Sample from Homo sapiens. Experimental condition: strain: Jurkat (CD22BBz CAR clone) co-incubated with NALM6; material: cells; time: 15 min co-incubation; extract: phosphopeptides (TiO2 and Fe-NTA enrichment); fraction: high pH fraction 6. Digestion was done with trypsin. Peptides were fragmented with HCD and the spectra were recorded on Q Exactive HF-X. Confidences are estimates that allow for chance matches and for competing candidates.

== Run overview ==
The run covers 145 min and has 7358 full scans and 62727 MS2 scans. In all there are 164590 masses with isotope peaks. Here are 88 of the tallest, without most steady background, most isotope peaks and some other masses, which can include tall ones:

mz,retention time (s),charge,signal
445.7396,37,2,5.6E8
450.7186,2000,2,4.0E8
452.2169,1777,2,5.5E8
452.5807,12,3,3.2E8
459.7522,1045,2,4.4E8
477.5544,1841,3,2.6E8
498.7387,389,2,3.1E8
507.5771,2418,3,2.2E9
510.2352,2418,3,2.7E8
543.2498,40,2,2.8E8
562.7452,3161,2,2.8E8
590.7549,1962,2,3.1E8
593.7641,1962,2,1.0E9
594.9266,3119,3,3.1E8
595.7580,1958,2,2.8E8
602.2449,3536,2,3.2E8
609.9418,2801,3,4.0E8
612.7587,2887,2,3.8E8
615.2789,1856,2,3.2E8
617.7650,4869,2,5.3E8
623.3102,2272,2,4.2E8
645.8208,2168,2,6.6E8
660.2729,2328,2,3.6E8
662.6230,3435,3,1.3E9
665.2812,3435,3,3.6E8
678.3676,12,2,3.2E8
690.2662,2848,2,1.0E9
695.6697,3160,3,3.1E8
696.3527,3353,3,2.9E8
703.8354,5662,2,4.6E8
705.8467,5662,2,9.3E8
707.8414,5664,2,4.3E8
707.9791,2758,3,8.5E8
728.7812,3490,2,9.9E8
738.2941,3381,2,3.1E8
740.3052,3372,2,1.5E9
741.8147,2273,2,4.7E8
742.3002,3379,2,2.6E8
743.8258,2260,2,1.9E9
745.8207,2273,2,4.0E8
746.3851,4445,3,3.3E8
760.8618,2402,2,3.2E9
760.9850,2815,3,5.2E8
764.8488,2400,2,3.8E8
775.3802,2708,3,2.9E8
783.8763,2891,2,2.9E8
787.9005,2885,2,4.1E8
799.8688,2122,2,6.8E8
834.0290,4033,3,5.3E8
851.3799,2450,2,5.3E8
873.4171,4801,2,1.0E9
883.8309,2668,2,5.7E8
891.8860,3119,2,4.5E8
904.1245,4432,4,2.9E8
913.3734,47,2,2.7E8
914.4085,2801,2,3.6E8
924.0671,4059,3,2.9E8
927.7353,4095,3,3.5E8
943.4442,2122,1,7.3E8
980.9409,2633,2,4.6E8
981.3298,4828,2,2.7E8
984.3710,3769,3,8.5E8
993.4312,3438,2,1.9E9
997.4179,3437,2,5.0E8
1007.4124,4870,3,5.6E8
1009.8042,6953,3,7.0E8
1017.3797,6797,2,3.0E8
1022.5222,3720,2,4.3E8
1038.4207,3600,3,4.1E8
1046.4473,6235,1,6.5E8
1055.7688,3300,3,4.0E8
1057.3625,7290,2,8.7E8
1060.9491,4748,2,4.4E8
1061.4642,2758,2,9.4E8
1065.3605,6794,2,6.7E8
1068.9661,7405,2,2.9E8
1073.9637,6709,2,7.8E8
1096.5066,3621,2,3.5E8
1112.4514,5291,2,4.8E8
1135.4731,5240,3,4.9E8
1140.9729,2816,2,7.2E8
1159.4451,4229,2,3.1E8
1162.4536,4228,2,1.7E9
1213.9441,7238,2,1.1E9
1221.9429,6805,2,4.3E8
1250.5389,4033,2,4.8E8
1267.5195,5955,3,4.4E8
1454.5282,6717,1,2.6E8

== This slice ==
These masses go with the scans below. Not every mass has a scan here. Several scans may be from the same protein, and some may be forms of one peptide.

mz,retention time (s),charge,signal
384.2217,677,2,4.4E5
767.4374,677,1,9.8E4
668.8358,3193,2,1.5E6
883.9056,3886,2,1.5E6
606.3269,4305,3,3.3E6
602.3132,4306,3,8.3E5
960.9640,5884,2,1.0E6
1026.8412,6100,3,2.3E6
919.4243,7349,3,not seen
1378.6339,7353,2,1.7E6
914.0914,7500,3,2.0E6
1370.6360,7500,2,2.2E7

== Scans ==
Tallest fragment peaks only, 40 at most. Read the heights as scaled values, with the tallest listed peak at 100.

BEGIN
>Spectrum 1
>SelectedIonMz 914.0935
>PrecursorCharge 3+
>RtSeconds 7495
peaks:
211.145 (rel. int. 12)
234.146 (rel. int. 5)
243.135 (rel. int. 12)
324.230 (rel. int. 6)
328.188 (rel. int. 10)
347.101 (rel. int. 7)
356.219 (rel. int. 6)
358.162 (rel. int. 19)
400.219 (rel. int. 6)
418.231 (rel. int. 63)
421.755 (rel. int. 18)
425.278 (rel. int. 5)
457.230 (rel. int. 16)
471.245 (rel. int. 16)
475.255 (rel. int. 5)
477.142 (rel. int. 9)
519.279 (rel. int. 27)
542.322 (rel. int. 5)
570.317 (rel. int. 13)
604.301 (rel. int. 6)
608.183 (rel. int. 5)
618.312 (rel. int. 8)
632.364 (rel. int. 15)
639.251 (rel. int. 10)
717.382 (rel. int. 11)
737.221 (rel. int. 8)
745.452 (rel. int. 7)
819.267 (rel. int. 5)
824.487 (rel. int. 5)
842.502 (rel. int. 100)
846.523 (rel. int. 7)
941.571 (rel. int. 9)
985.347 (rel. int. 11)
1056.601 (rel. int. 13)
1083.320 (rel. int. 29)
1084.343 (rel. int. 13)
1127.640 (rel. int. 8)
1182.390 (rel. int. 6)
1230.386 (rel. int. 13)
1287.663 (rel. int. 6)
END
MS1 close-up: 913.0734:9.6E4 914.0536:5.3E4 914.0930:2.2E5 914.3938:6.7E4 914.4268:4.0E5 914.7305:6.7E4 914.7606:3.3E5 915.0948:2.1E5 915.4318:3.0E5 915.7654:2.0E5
Top hit: VDLELFPS(ph)PDMEC(cam)ADVPLLTPSSK [99%]
Peak assignments: int PL = 211.145, y2 = 234.146, int LE = 243.135, int PLL = 324.230, b3 = 328.188, int C(cam)AD = 347.101, int LEL = 356.219, int DLE = 358.162, y4-H2O = 400.219, y4 = 418.231, y8(2+) = 421.755, int PLLT = 425.278, b4 = 457.230, int DLEL = 471.245, int PS(ph)PD = 477.142, y5 = 519.279, a5 = 542.322, b5 = 570.317, int PS(ph)PDM = 608.183, y6 = 632.364, b6 = 717.382, int PS(ph)PDME = 737.221, y7 = 745.452, y8-H2O = 824.487, y8 = 842.502, y9 = 941.571, y10 = 1056.601, y11 = 1127.640, y12 = 1287.663

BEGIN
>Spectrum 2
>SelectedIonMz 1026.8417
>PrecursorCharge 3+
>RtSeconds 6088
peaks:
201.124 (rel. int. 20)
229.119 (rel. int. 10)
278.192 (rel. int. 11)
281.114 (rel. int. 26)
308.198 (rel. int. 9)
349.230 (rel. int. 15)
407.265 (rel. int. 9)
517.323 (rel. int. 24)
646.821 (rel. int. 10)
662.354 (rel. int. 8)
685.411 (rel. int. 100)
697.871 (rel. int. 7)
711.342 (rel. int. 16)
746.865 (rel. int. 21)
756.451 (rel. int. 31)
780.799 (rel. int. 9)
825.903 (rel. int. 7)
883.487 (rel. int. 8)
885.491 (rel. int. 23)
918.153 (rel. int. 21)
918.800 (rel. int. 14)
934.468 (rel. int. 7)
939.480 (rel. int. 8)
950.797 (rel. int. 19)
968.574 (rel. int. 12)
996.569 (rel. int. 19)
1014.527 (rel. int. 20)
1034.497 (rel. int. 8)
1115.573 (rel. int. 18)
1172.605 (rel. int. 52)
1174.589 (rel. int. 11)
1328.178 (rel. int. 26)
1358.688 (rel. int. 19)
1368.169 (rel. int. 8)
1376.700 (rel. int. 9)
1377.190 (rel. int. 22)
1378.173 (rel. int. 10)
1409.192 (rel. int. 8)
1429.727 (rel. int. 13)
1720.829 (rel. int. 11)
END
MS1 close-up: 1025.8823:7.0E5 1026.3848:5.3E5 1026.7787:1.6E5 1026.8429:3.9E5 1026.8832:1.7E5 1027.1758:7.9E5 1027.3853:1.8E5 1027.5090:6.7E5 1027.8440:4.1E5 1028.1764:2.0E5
Top hit: DLPPLVVQR(+6)ES(ph)AEEAWGTEEAPAPAPAR(+6) [90%]
Peak assignments: a2 = 201.124, b2 = 229.119, int LPP = 308.198, y3 = 349.230, int PPLV = 407.265, y5 = 517.323, y7 = 685.411, y8 = 756.451, y9 = 885.491, y10 = 1014.527, y11 = 1115.573, y12 = 1172.605, y25-H3PO4(2+) = 1328.178, y13 = 1358.688, y25-H2O(2+) = 1368.169, y26-H3PO4(2+) = 1376.700, y25(2+) = 1377.190, y14 = 1429.727, b15 = 1720.829

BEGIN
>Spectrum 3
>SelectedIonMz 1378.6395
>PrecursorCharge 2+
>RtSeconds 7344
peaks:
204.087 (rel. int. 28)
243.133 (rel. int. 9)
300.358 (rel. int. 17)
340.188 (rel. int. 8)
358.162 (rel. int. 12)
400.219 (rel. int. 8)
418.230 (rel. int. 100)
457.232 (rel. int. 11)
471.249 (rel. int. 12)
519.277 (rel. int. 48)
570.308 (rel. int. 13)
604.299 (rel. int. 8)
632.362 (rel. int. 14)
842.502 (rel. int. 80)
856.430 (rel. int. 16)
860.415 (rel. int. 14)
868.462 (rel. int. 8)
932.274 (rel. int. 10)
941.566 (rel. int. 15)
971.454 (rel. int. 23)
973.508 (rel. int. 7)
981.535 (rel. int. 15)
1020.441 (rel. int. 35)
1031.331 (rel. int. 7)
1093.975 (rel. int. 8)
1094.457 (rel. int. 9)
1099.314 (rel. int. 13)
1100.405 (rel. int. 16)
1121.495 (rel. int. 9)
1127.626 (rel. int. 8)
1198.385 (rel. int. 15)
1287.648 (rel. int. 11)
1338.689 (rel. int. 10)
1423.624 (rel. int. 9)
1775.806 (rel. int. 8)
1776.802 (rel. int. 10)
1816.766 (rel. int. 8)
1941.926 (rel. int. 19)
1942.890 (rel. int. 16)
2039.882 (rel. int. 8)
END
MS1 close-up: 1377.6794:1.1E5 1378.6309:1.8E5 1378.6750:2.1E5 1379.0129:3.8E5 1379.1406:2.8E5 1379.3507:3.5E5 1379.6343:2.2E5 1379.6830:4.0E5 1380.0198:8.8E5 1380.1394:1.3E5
Compared with scan 1, the neutral mass is about 16.01 Da heavier. The peaks in common include that scan's b5, y4, y5, y6, y8, y9, y11 and y12.
Top hit: VDLELFPS(ph)PDM(ox)EC(cam)ADVPLLTPSSK [90%]
Peak assignments: int LE = 243.133, int DLE = 358.162, y4-H2O = 400.219, y4 = 418.230, b4 = 457.232, int DLEL = 471.249, y5 = 519.277, b5 = 570.308, y6 = 632.362, y8 = 842.502, y9 = 941.566, y18-H3PO4(2+) = 971.454, y18(2+) = 1020.441, y19(2+) = 1093.975, y11 = 1127.626, y12 = 1287.648, y16 = 1775.806, y16 M+1 = 1776.802, b16-H3PO4 = 1816.766, y18-H3PO4 = 1941.926, y18 = 2039.882

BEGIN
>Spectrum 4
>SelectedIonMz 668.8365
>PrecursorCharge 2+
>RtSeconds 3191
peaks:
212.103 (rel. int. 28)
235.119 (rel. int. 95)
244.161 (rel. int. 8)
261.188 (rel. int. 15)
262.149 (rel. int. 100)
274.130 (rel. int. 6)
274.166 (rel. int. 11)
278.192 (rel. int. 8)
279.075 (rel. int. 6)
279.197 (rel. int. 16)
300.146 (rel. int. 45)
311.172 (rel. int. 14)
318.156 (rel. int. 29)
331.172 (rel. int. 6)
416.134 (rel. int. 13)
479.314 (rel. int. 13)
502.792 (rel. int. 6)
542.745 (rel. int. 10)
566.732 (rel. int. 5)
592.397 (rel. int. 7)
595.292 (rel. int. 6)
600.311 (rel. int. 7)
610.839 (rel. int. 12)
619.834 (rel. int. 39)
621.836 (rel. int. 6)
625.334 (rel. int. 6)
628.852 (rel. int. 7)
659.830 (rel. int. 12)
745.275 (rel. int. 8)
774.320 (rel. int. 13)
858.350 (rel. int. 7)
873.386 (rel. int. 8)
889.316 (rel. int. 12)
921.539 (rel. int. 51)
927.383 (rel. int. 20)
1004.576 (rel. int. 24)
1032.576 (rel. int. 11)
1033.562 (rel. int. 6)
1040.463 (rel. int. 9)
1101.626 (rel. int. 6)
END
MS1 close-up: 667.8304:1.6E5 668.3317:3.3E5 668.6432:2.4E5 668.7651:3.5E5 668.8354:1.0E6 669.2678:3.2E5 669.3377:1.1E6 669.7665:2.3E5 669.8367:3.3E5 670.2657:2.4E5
Top hit: HPT(ph)PTMLSIQK(+4) [99%]
Peak assignments: b2 = 235.119, y2-H2O = 261.188, int PT(ph) = 279.075, y2 = 279.197, b3-H3PO4 = 318.156, b3 = 416.134, y4 = 479.314, y9-H3PO4(2+) = 502.792, y5 = 592.397, y10(2+) = 600.311, precursor-H2O(2+) = 659.830, b6 = 745.275, y8 = 921.539, b8-H2O = 927.383, y9-H3PO4 = 1004.576, b9-H2O = 1040.463, y10-H3PO4 = 1101.626

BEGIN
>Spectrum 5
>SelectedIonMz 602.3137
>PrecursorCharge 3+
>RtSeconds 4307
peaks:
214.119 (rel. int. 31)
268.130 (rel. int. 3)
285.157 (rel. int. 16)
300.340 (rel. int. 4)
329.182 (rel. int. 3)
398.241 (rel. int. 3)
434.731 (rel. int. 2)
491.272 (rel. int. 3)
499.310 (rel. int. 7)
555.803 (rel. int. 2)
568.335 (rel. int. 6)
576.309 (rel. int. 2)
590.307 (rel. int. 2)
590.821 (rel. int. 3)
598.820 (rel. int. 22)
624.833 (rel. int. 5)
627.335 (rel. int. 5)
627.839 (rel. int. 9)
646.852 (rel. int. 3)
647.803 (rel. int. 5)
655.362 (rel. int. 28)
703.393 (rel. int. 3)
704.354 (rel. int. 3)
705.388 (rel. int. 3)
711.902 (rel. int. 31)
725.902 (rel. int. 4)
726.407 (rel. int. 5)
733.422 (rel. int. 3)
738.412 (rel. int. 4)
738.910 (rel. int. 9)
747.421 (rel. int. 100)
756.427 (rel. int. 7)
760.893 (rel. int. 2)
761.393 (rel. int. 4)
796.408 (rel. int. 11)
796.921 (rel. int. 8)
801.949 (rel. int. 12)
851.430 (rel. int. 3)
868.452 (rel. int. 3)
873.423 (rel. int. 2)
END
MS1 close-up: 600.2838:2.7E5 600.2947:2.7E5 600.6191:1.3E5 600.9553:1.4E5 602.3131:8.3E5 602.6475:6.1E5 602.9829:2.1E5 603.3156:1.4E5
Top hit: NVALLSQLYHS(ph)PARR [99%]
Peak assignments: b2 = 214.119, b3-NH3 = 268.130, b3 = 285.157, int LSQ = 329.182, b4 = 398.241, y7-H3PO4(2+) = 434.731, y8-H3PO4(2+) = 491.272, y4 = 499.310, y5-H3PO4 = 568.335, y10-H3PO4(2+) = 598.820, y10(2+) = 647.803, y11-H3PO4(2+) = 655.362, y11(2+) = 704.354, y6-H3PO4 = 705.388, y12-H3PO4(2+) = 711.902, b7 = 726.407, y13-H3PO4(2+) = 747.421, y12(2+) = 760.893, y12(2+) M+1 = 761.393, y13(2+) = 796.408, y7-H3PO4 = 868.452

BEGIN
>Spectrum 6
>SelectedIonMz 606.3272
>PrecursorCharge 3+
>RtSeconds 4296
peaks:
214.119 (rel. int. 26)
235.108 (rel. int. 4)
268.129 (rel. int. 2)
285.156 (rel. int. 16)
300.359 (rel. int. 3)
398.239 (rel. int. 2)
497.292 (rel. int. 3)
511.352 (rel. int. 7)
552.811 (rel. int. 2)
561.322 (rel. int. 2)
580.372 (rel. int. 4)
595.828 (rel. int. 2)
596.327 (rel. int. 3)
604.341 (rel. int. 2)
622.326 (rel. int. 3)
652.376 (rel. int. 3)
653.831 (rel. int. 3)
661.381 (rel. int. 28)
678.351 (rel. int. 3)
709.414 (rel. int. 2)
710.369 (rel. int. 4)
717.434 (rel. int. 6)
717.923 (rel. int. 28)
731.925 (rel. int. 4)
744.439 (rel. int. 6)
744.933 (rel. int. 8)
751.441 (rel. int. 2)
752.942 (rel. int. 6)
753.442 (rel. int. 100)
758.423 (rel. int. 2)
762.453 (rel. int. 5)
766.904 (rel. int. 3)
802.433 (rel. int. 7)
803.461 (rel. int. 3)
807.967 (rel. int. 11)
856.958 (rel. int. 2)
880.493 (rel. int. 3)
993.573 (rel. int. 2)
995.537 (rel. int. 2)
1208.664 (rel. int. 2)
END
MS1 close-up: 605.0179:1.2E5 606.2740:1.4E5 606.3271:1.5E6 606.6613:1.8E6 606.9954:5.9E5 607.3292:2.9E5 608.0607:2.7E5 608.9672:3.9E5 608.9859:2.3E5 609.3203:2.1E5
Relative to scan 5, the neutral mass is about 12.04 Da heavier. The peaks in common include that scan's b2, b3 and b4. Moved by the same mass, divided by the ion's charge: scan 5's y4 to 511.352, y10(2+) to 653.831, y11(2+) to 710.369, y12(2+) to 766.904, y13(2+) to 802.433.
Top hit: NVALLSQLYHS(ph)PAR(+6)R(+6) [99%]
Peak assignments: b2 = 214.119, b3-NH3 = 268.129, b3 = 285.156, b4 = 398.239, y8-H3PO4(2+) = 497.292, y4 = 511.352, y9-H3PO4(2+) = 561.322, y5-H3PO4 = 580.372, y10(2+) = 653.831, y11-H3PO4(2+) = 661.381, y5 = 678.351, y11(2+) = 710.369, y6-H3PO4 = 717.434, y12-H3PO4(2+) = 717.923, y13-H3PO4(2+) = 753.442, y12(2+) = 766.904, y13(2+) = 802.433, y7-H3PO4 = 880.493, y8-H3PO4 = 993.573

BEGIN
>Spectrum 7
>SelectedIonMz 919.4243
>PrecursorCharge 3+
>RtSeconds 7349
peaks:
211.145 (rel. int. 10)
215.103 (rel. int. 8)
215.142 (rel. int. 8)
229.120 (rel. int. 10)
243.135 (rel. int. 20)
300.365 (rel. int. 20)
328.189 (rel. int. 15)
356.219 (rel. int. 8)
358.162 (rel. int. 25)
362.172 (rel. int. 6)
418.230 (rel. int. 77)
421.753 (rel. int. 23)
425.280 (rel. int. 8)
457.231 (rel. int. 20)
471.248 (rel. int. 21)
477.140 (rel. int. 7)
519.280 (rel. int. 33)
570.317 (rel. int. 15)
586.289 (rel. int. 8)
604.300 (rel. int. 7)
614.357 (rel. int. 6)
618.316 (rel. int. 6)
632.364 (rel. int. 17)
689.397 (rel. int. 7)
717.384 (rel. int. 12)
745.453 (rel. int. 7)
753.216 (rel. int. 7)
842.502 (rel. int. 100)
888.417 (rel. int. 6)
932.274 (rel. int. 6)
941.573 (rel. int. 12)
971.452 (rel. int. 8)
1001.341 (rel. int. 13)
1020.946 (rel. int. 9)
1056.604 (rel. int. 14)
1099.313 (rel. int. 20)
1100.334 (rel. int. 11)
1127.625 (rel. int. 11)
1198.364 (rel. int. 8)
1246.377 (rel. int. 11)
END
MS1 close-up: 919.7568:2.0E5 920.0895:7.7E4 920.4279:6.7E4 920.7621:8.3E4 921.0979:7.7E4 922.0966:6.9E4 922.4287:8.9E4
Same neutral mass as scan 3, at another charge and at about the same time. The peaks in common include scan 3's b4, b5, y4, y5, y6, y8, y9 and y11.
Top hit: VDLELFPS(ph)PDM(ox)EC(cam)ADVPLLTPSSK [99%]
Peak assignments: int PL = 211.145, b2 = 215.103, int LT = 215.142, int DL = 229.120, int LE = 243.135, b3 = 328.189, int LEL = 356.219, int DLE = 358.162, y4 = 418.230, y8(2+) = 421.753, int PLLT = 425.280, b4 = 457.231, int DLEL = 471.248, int PS(ph)PD = 477.140, y5 = 519.280, b5 = 570.317, y6-H2O = 614.357, y6 = 632.364, b6 = 717.384, y7 = 745.453, int PS(ph)PDM(ox)E = 753.216, y8 = 842.502, y16(2+) = 888.417, y9 = 941.573, y18-H3PO4(2+) = 971.452, y10 = 1056.604, y11 = 1127.625

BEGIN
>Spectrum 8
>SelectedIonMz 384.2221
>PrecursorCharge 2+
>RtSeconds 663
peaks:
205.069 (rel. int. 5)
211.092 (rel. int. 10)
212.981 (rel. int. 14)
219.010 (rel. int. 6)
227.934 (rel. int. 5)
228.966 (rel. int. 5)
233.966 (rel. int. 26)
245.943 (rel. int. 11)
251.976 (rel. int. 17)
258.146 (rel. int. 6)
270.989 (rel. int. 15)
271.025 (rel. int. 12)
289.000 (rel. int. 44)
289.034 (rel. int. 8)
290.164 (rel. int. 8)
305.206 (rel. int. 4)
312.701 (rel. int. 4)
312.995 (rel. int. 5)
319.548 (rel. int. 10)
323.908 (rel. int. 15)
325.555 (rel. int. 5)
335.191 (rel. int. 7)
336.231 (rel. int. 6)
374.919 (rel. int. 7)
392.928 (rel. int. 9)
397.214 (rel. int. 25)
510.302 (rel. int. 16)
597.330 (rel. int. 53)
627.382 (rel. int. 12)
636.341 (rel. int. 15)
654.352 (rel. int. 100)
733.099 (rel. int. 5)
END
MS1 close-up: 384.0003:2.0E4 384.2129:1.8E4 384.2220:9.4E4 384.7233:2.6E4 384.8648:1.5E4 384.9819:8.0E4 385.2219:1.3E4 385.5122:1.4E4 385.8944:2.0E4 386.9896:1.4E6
Top hit: LGSLSER(+6) [99%]
Peak assignments: b3 = 258.146, y5-H2O(2+) = 290.164, y3 = 397.214, y4 = 510.302, y5 = 597.330, y6-H2O = 636.341, y6 = 654.352

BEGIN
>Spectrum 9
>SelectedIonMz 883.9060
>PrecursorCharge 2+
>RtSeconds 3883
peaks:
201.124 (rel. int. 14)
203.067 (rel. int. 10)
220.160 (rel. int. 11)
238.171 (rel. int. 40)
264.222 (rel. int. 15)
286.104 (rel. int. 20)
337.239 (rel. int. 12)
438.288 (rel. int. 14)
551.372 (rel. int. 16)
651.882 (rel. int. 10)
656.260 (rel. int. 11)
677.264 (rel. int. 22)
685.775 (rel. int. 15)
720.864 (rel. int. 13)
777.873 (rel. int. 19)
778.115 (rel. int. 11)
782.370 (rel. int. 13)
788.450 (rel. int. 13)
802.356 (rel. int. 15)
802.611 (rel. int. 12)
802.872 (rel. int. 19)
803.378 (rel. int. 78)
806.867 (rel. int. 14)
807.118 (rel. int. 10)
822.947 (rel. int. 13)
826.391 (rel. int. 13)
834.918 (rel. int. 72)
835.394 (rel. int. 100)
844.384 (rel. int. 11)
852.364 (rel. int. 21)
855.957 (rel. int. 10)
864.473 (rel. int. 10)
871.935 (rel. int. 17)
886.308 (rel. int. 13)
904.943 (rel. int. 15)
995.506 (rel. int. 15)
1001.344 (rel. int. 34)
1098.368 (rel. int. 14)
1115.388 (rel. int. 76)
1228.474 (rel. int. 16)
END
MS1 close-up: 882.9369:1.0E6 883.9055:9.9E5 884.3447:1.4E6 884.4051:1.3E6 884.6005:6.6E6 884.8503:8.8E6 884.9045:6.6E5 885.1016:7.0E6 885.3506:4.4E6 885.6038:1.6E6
Top hit: DIDS(ph)EK(+4)EAAMEAEIK(+4) [70%]
Peak assignments: a2 = 201.124, y2 = 264.222, y13-H3PO4(2+) = 720.864, b7-H3PO4 = 803.378, y14(2+) = 826.391, precursor-H3PO4(2+) = 834.918, y9 = 995.506

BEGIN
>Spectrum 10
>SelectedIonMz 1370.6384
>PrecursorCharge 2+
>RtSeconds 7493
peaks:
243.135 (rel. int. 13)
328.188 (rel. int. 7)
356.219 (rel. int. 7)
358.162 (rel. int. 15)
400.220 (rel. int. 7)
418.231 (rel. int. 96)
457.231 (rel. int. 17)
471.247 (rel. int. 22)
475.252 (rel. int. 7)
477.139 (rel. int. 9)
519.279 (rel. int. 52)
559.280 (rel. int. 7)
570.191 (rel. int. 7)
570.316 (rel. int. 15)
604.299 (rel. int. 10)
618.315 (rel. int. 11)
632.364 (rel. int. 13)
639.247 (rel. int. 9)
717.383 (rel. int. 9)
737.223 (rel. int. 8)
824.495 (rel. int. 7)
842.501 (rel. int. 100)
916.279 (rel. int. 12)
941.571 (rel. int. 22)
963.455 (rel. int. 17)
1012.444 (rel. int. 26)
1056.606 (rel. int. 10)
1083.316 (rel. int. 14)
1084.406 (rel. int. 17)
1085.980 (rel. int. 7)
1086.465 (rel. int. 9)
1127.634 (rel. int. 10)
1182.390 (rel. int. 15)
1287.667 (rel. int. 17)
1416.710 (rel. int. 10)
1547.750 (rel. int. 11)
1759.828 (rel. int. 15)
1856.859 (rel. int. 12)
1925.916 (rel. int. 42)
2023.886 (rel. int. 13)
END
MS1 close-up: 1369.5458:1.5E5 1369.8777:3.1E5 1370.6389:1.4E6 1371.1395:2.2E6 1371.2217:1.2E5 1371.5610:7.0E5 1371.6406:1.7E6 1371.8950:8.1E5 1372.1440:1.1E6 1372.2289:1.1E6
Same neutral mass as scan 1, at another charge and at about the same time. Shared peaks include that scan's y4, y5, y6, y8, y9, y10, y11 and y12.
Top hit: VDLELFPS(ph)PDMEC(cam)ADVPLLTPSSK [99%]
Peak assignments: int LE = 243.135, b3 = 328.188, int LEL = 356.219, int DLE = 358.162, y4-H2O = 400.220, y4 = 418.231, b4 = 457.231, int DLEL = 471.247, int PS(ph)PD = 477.139, y5 = 519.279, b5 = 570.316, y6 = 632.364, b6 = 717.383, int PS(ph)PDME = 737.223, y8-H2O = 824.495, y8 = 842.501, y9 = 941.571, y18-H3PO4(2+) = 963.455, y18(2+) = 1012.444, y10 = 1056.606, y19(2+) = 1085.980, y11 = 1127.634, y12 = 1287.667, y13 = 1416.710, y14 = 1547.750, y16 = 1759.828, y18-H3PO4 = 1925.916, y18 = 2023.886

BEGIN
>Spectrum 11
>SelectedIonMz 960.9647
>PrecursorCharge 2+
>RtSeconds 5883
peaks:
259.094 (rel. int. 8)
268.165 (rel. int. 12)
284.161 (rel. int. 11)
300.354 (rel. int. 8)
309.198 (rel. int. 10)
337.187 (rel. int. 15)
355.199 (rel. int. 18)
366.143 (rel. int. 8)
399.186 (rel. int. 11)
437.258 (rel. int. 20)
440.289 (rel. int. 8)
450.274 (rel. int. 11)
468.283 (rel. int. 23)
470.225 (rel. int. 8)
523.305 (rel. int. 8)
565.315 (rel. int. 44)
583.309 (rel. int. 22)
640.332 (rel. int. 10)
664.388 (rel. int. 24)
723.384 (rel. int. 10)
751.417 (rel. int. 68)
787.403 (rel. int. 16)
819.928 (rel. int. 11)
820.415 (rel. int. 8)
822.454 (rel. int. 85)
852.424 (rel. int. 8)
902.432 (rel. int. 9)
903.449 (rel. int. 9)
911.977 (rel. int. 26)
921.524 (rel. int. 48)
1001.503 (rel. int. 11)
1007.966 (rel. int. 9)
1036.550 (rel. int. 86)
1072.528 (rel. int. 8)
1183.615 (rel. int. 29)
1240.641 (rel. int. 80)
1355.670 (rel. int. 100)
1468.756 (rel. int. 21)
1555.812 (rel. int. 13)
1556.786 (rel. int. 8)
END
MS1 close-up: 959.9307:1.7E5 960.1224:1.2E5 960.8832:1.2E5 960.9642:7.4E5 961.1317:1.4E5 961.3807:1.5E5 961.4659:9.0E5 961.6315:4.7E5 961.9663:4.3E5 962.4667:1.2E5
Top hit: IAT(ph)SLDGFDVASVQQQR(+6) [65%]; alternatively IATS(ph)LDGFDVASVQQQR(+6) [30%]
Too few site-determining ions to place the modification firmly.
Peak assignments under the best match: b3-H3PO4 = 268.165, y2 = 309.198, b4-H3PO4 = 355.199, b3 = 366.143, y3 = 437.258, b5-H3PO4 = 468.283, y4 = 565.315, b6-H3PO4 = 583.309, b7-H3PO4 = 640.332, y5 = 664.388, y6 = 751.417, b8-H3PO4 = 787.403, y7 = 822.454, b9-H3PO4 = 902.432, precursor-H3PO4(2+) = 911.977, y8 = 921.524, b10-H3PO4 = 1001.503, y9 = 1036.550, b11-H3PO4 = 1072.528, y10 = 1183.615, y11 = 1240.641, y12 = 1355.670, y13 = 1468.756

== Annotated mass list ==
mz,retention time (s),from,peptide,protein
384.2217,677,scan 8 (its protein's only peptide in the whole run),LGSLSER(+6),PLIN3 (rests on one peptide)
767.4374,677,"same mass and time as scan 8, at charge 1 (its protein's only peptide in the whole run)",LGSLSER(+6),PLIN3 (rests on one peptide)
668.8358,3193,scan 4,HPT(ph)PTMLSIQK(+4),TCERG1
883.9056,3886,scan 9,DIDS(ph)EK(+4)EAAMEAEIK(+4) (uncertain),"TCERG1, if the peptide is right"
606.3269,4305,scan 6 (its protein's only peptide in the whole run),NVALLSQLYHS(ph)PAR(+6)R(+6),ELAVL1 (rests on one peptide)
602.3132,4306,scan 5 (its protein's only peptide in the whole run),NVALLSQLYHS(ph)PARR,ELAVL1 (rests on one peptide)
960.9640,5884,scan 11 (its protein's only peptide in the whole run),IAT(ph)SLDGFDVASVQQQR(+6) (site uncertain),PLIN3 (rests on one peptide)
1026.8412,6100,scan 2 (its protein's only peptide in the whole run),DLPPLVVQR(+6)ES(ph)AEEAWGTEEAPAPAPAR(+6),BLOC1S3 (rests on one peptide)
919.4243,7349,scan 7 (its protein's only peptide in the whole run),VDLELFPS(ph)PDM(ox)EC(cam)ADVPLLTPSSK,ETS1 (rests on one peptide)
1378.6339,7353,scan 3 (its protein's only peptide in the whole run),VDLELFPS(ph)PDM(ox)EC(cam)ADVPLLTPSSK,ETS1 (rests on one peptide)
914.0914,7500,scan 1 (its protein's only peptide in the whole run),VDLELFPS(ph)PDMEC(cam)ADVPLLTPSSK,ETS1 (rests on one peptide)
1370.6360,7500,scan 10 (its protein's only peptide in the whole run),VDLELFPS(ph)PDMEC(cam)ADVPLLTPSSK,ETS1 (rests on one peptide)

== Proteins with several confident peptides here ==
- Scans 8 and 11: 2 peptides of Perilipin-3 (PLIN3, O60664). These scans cover residues 214-230 and 239-245 of its 434 residues.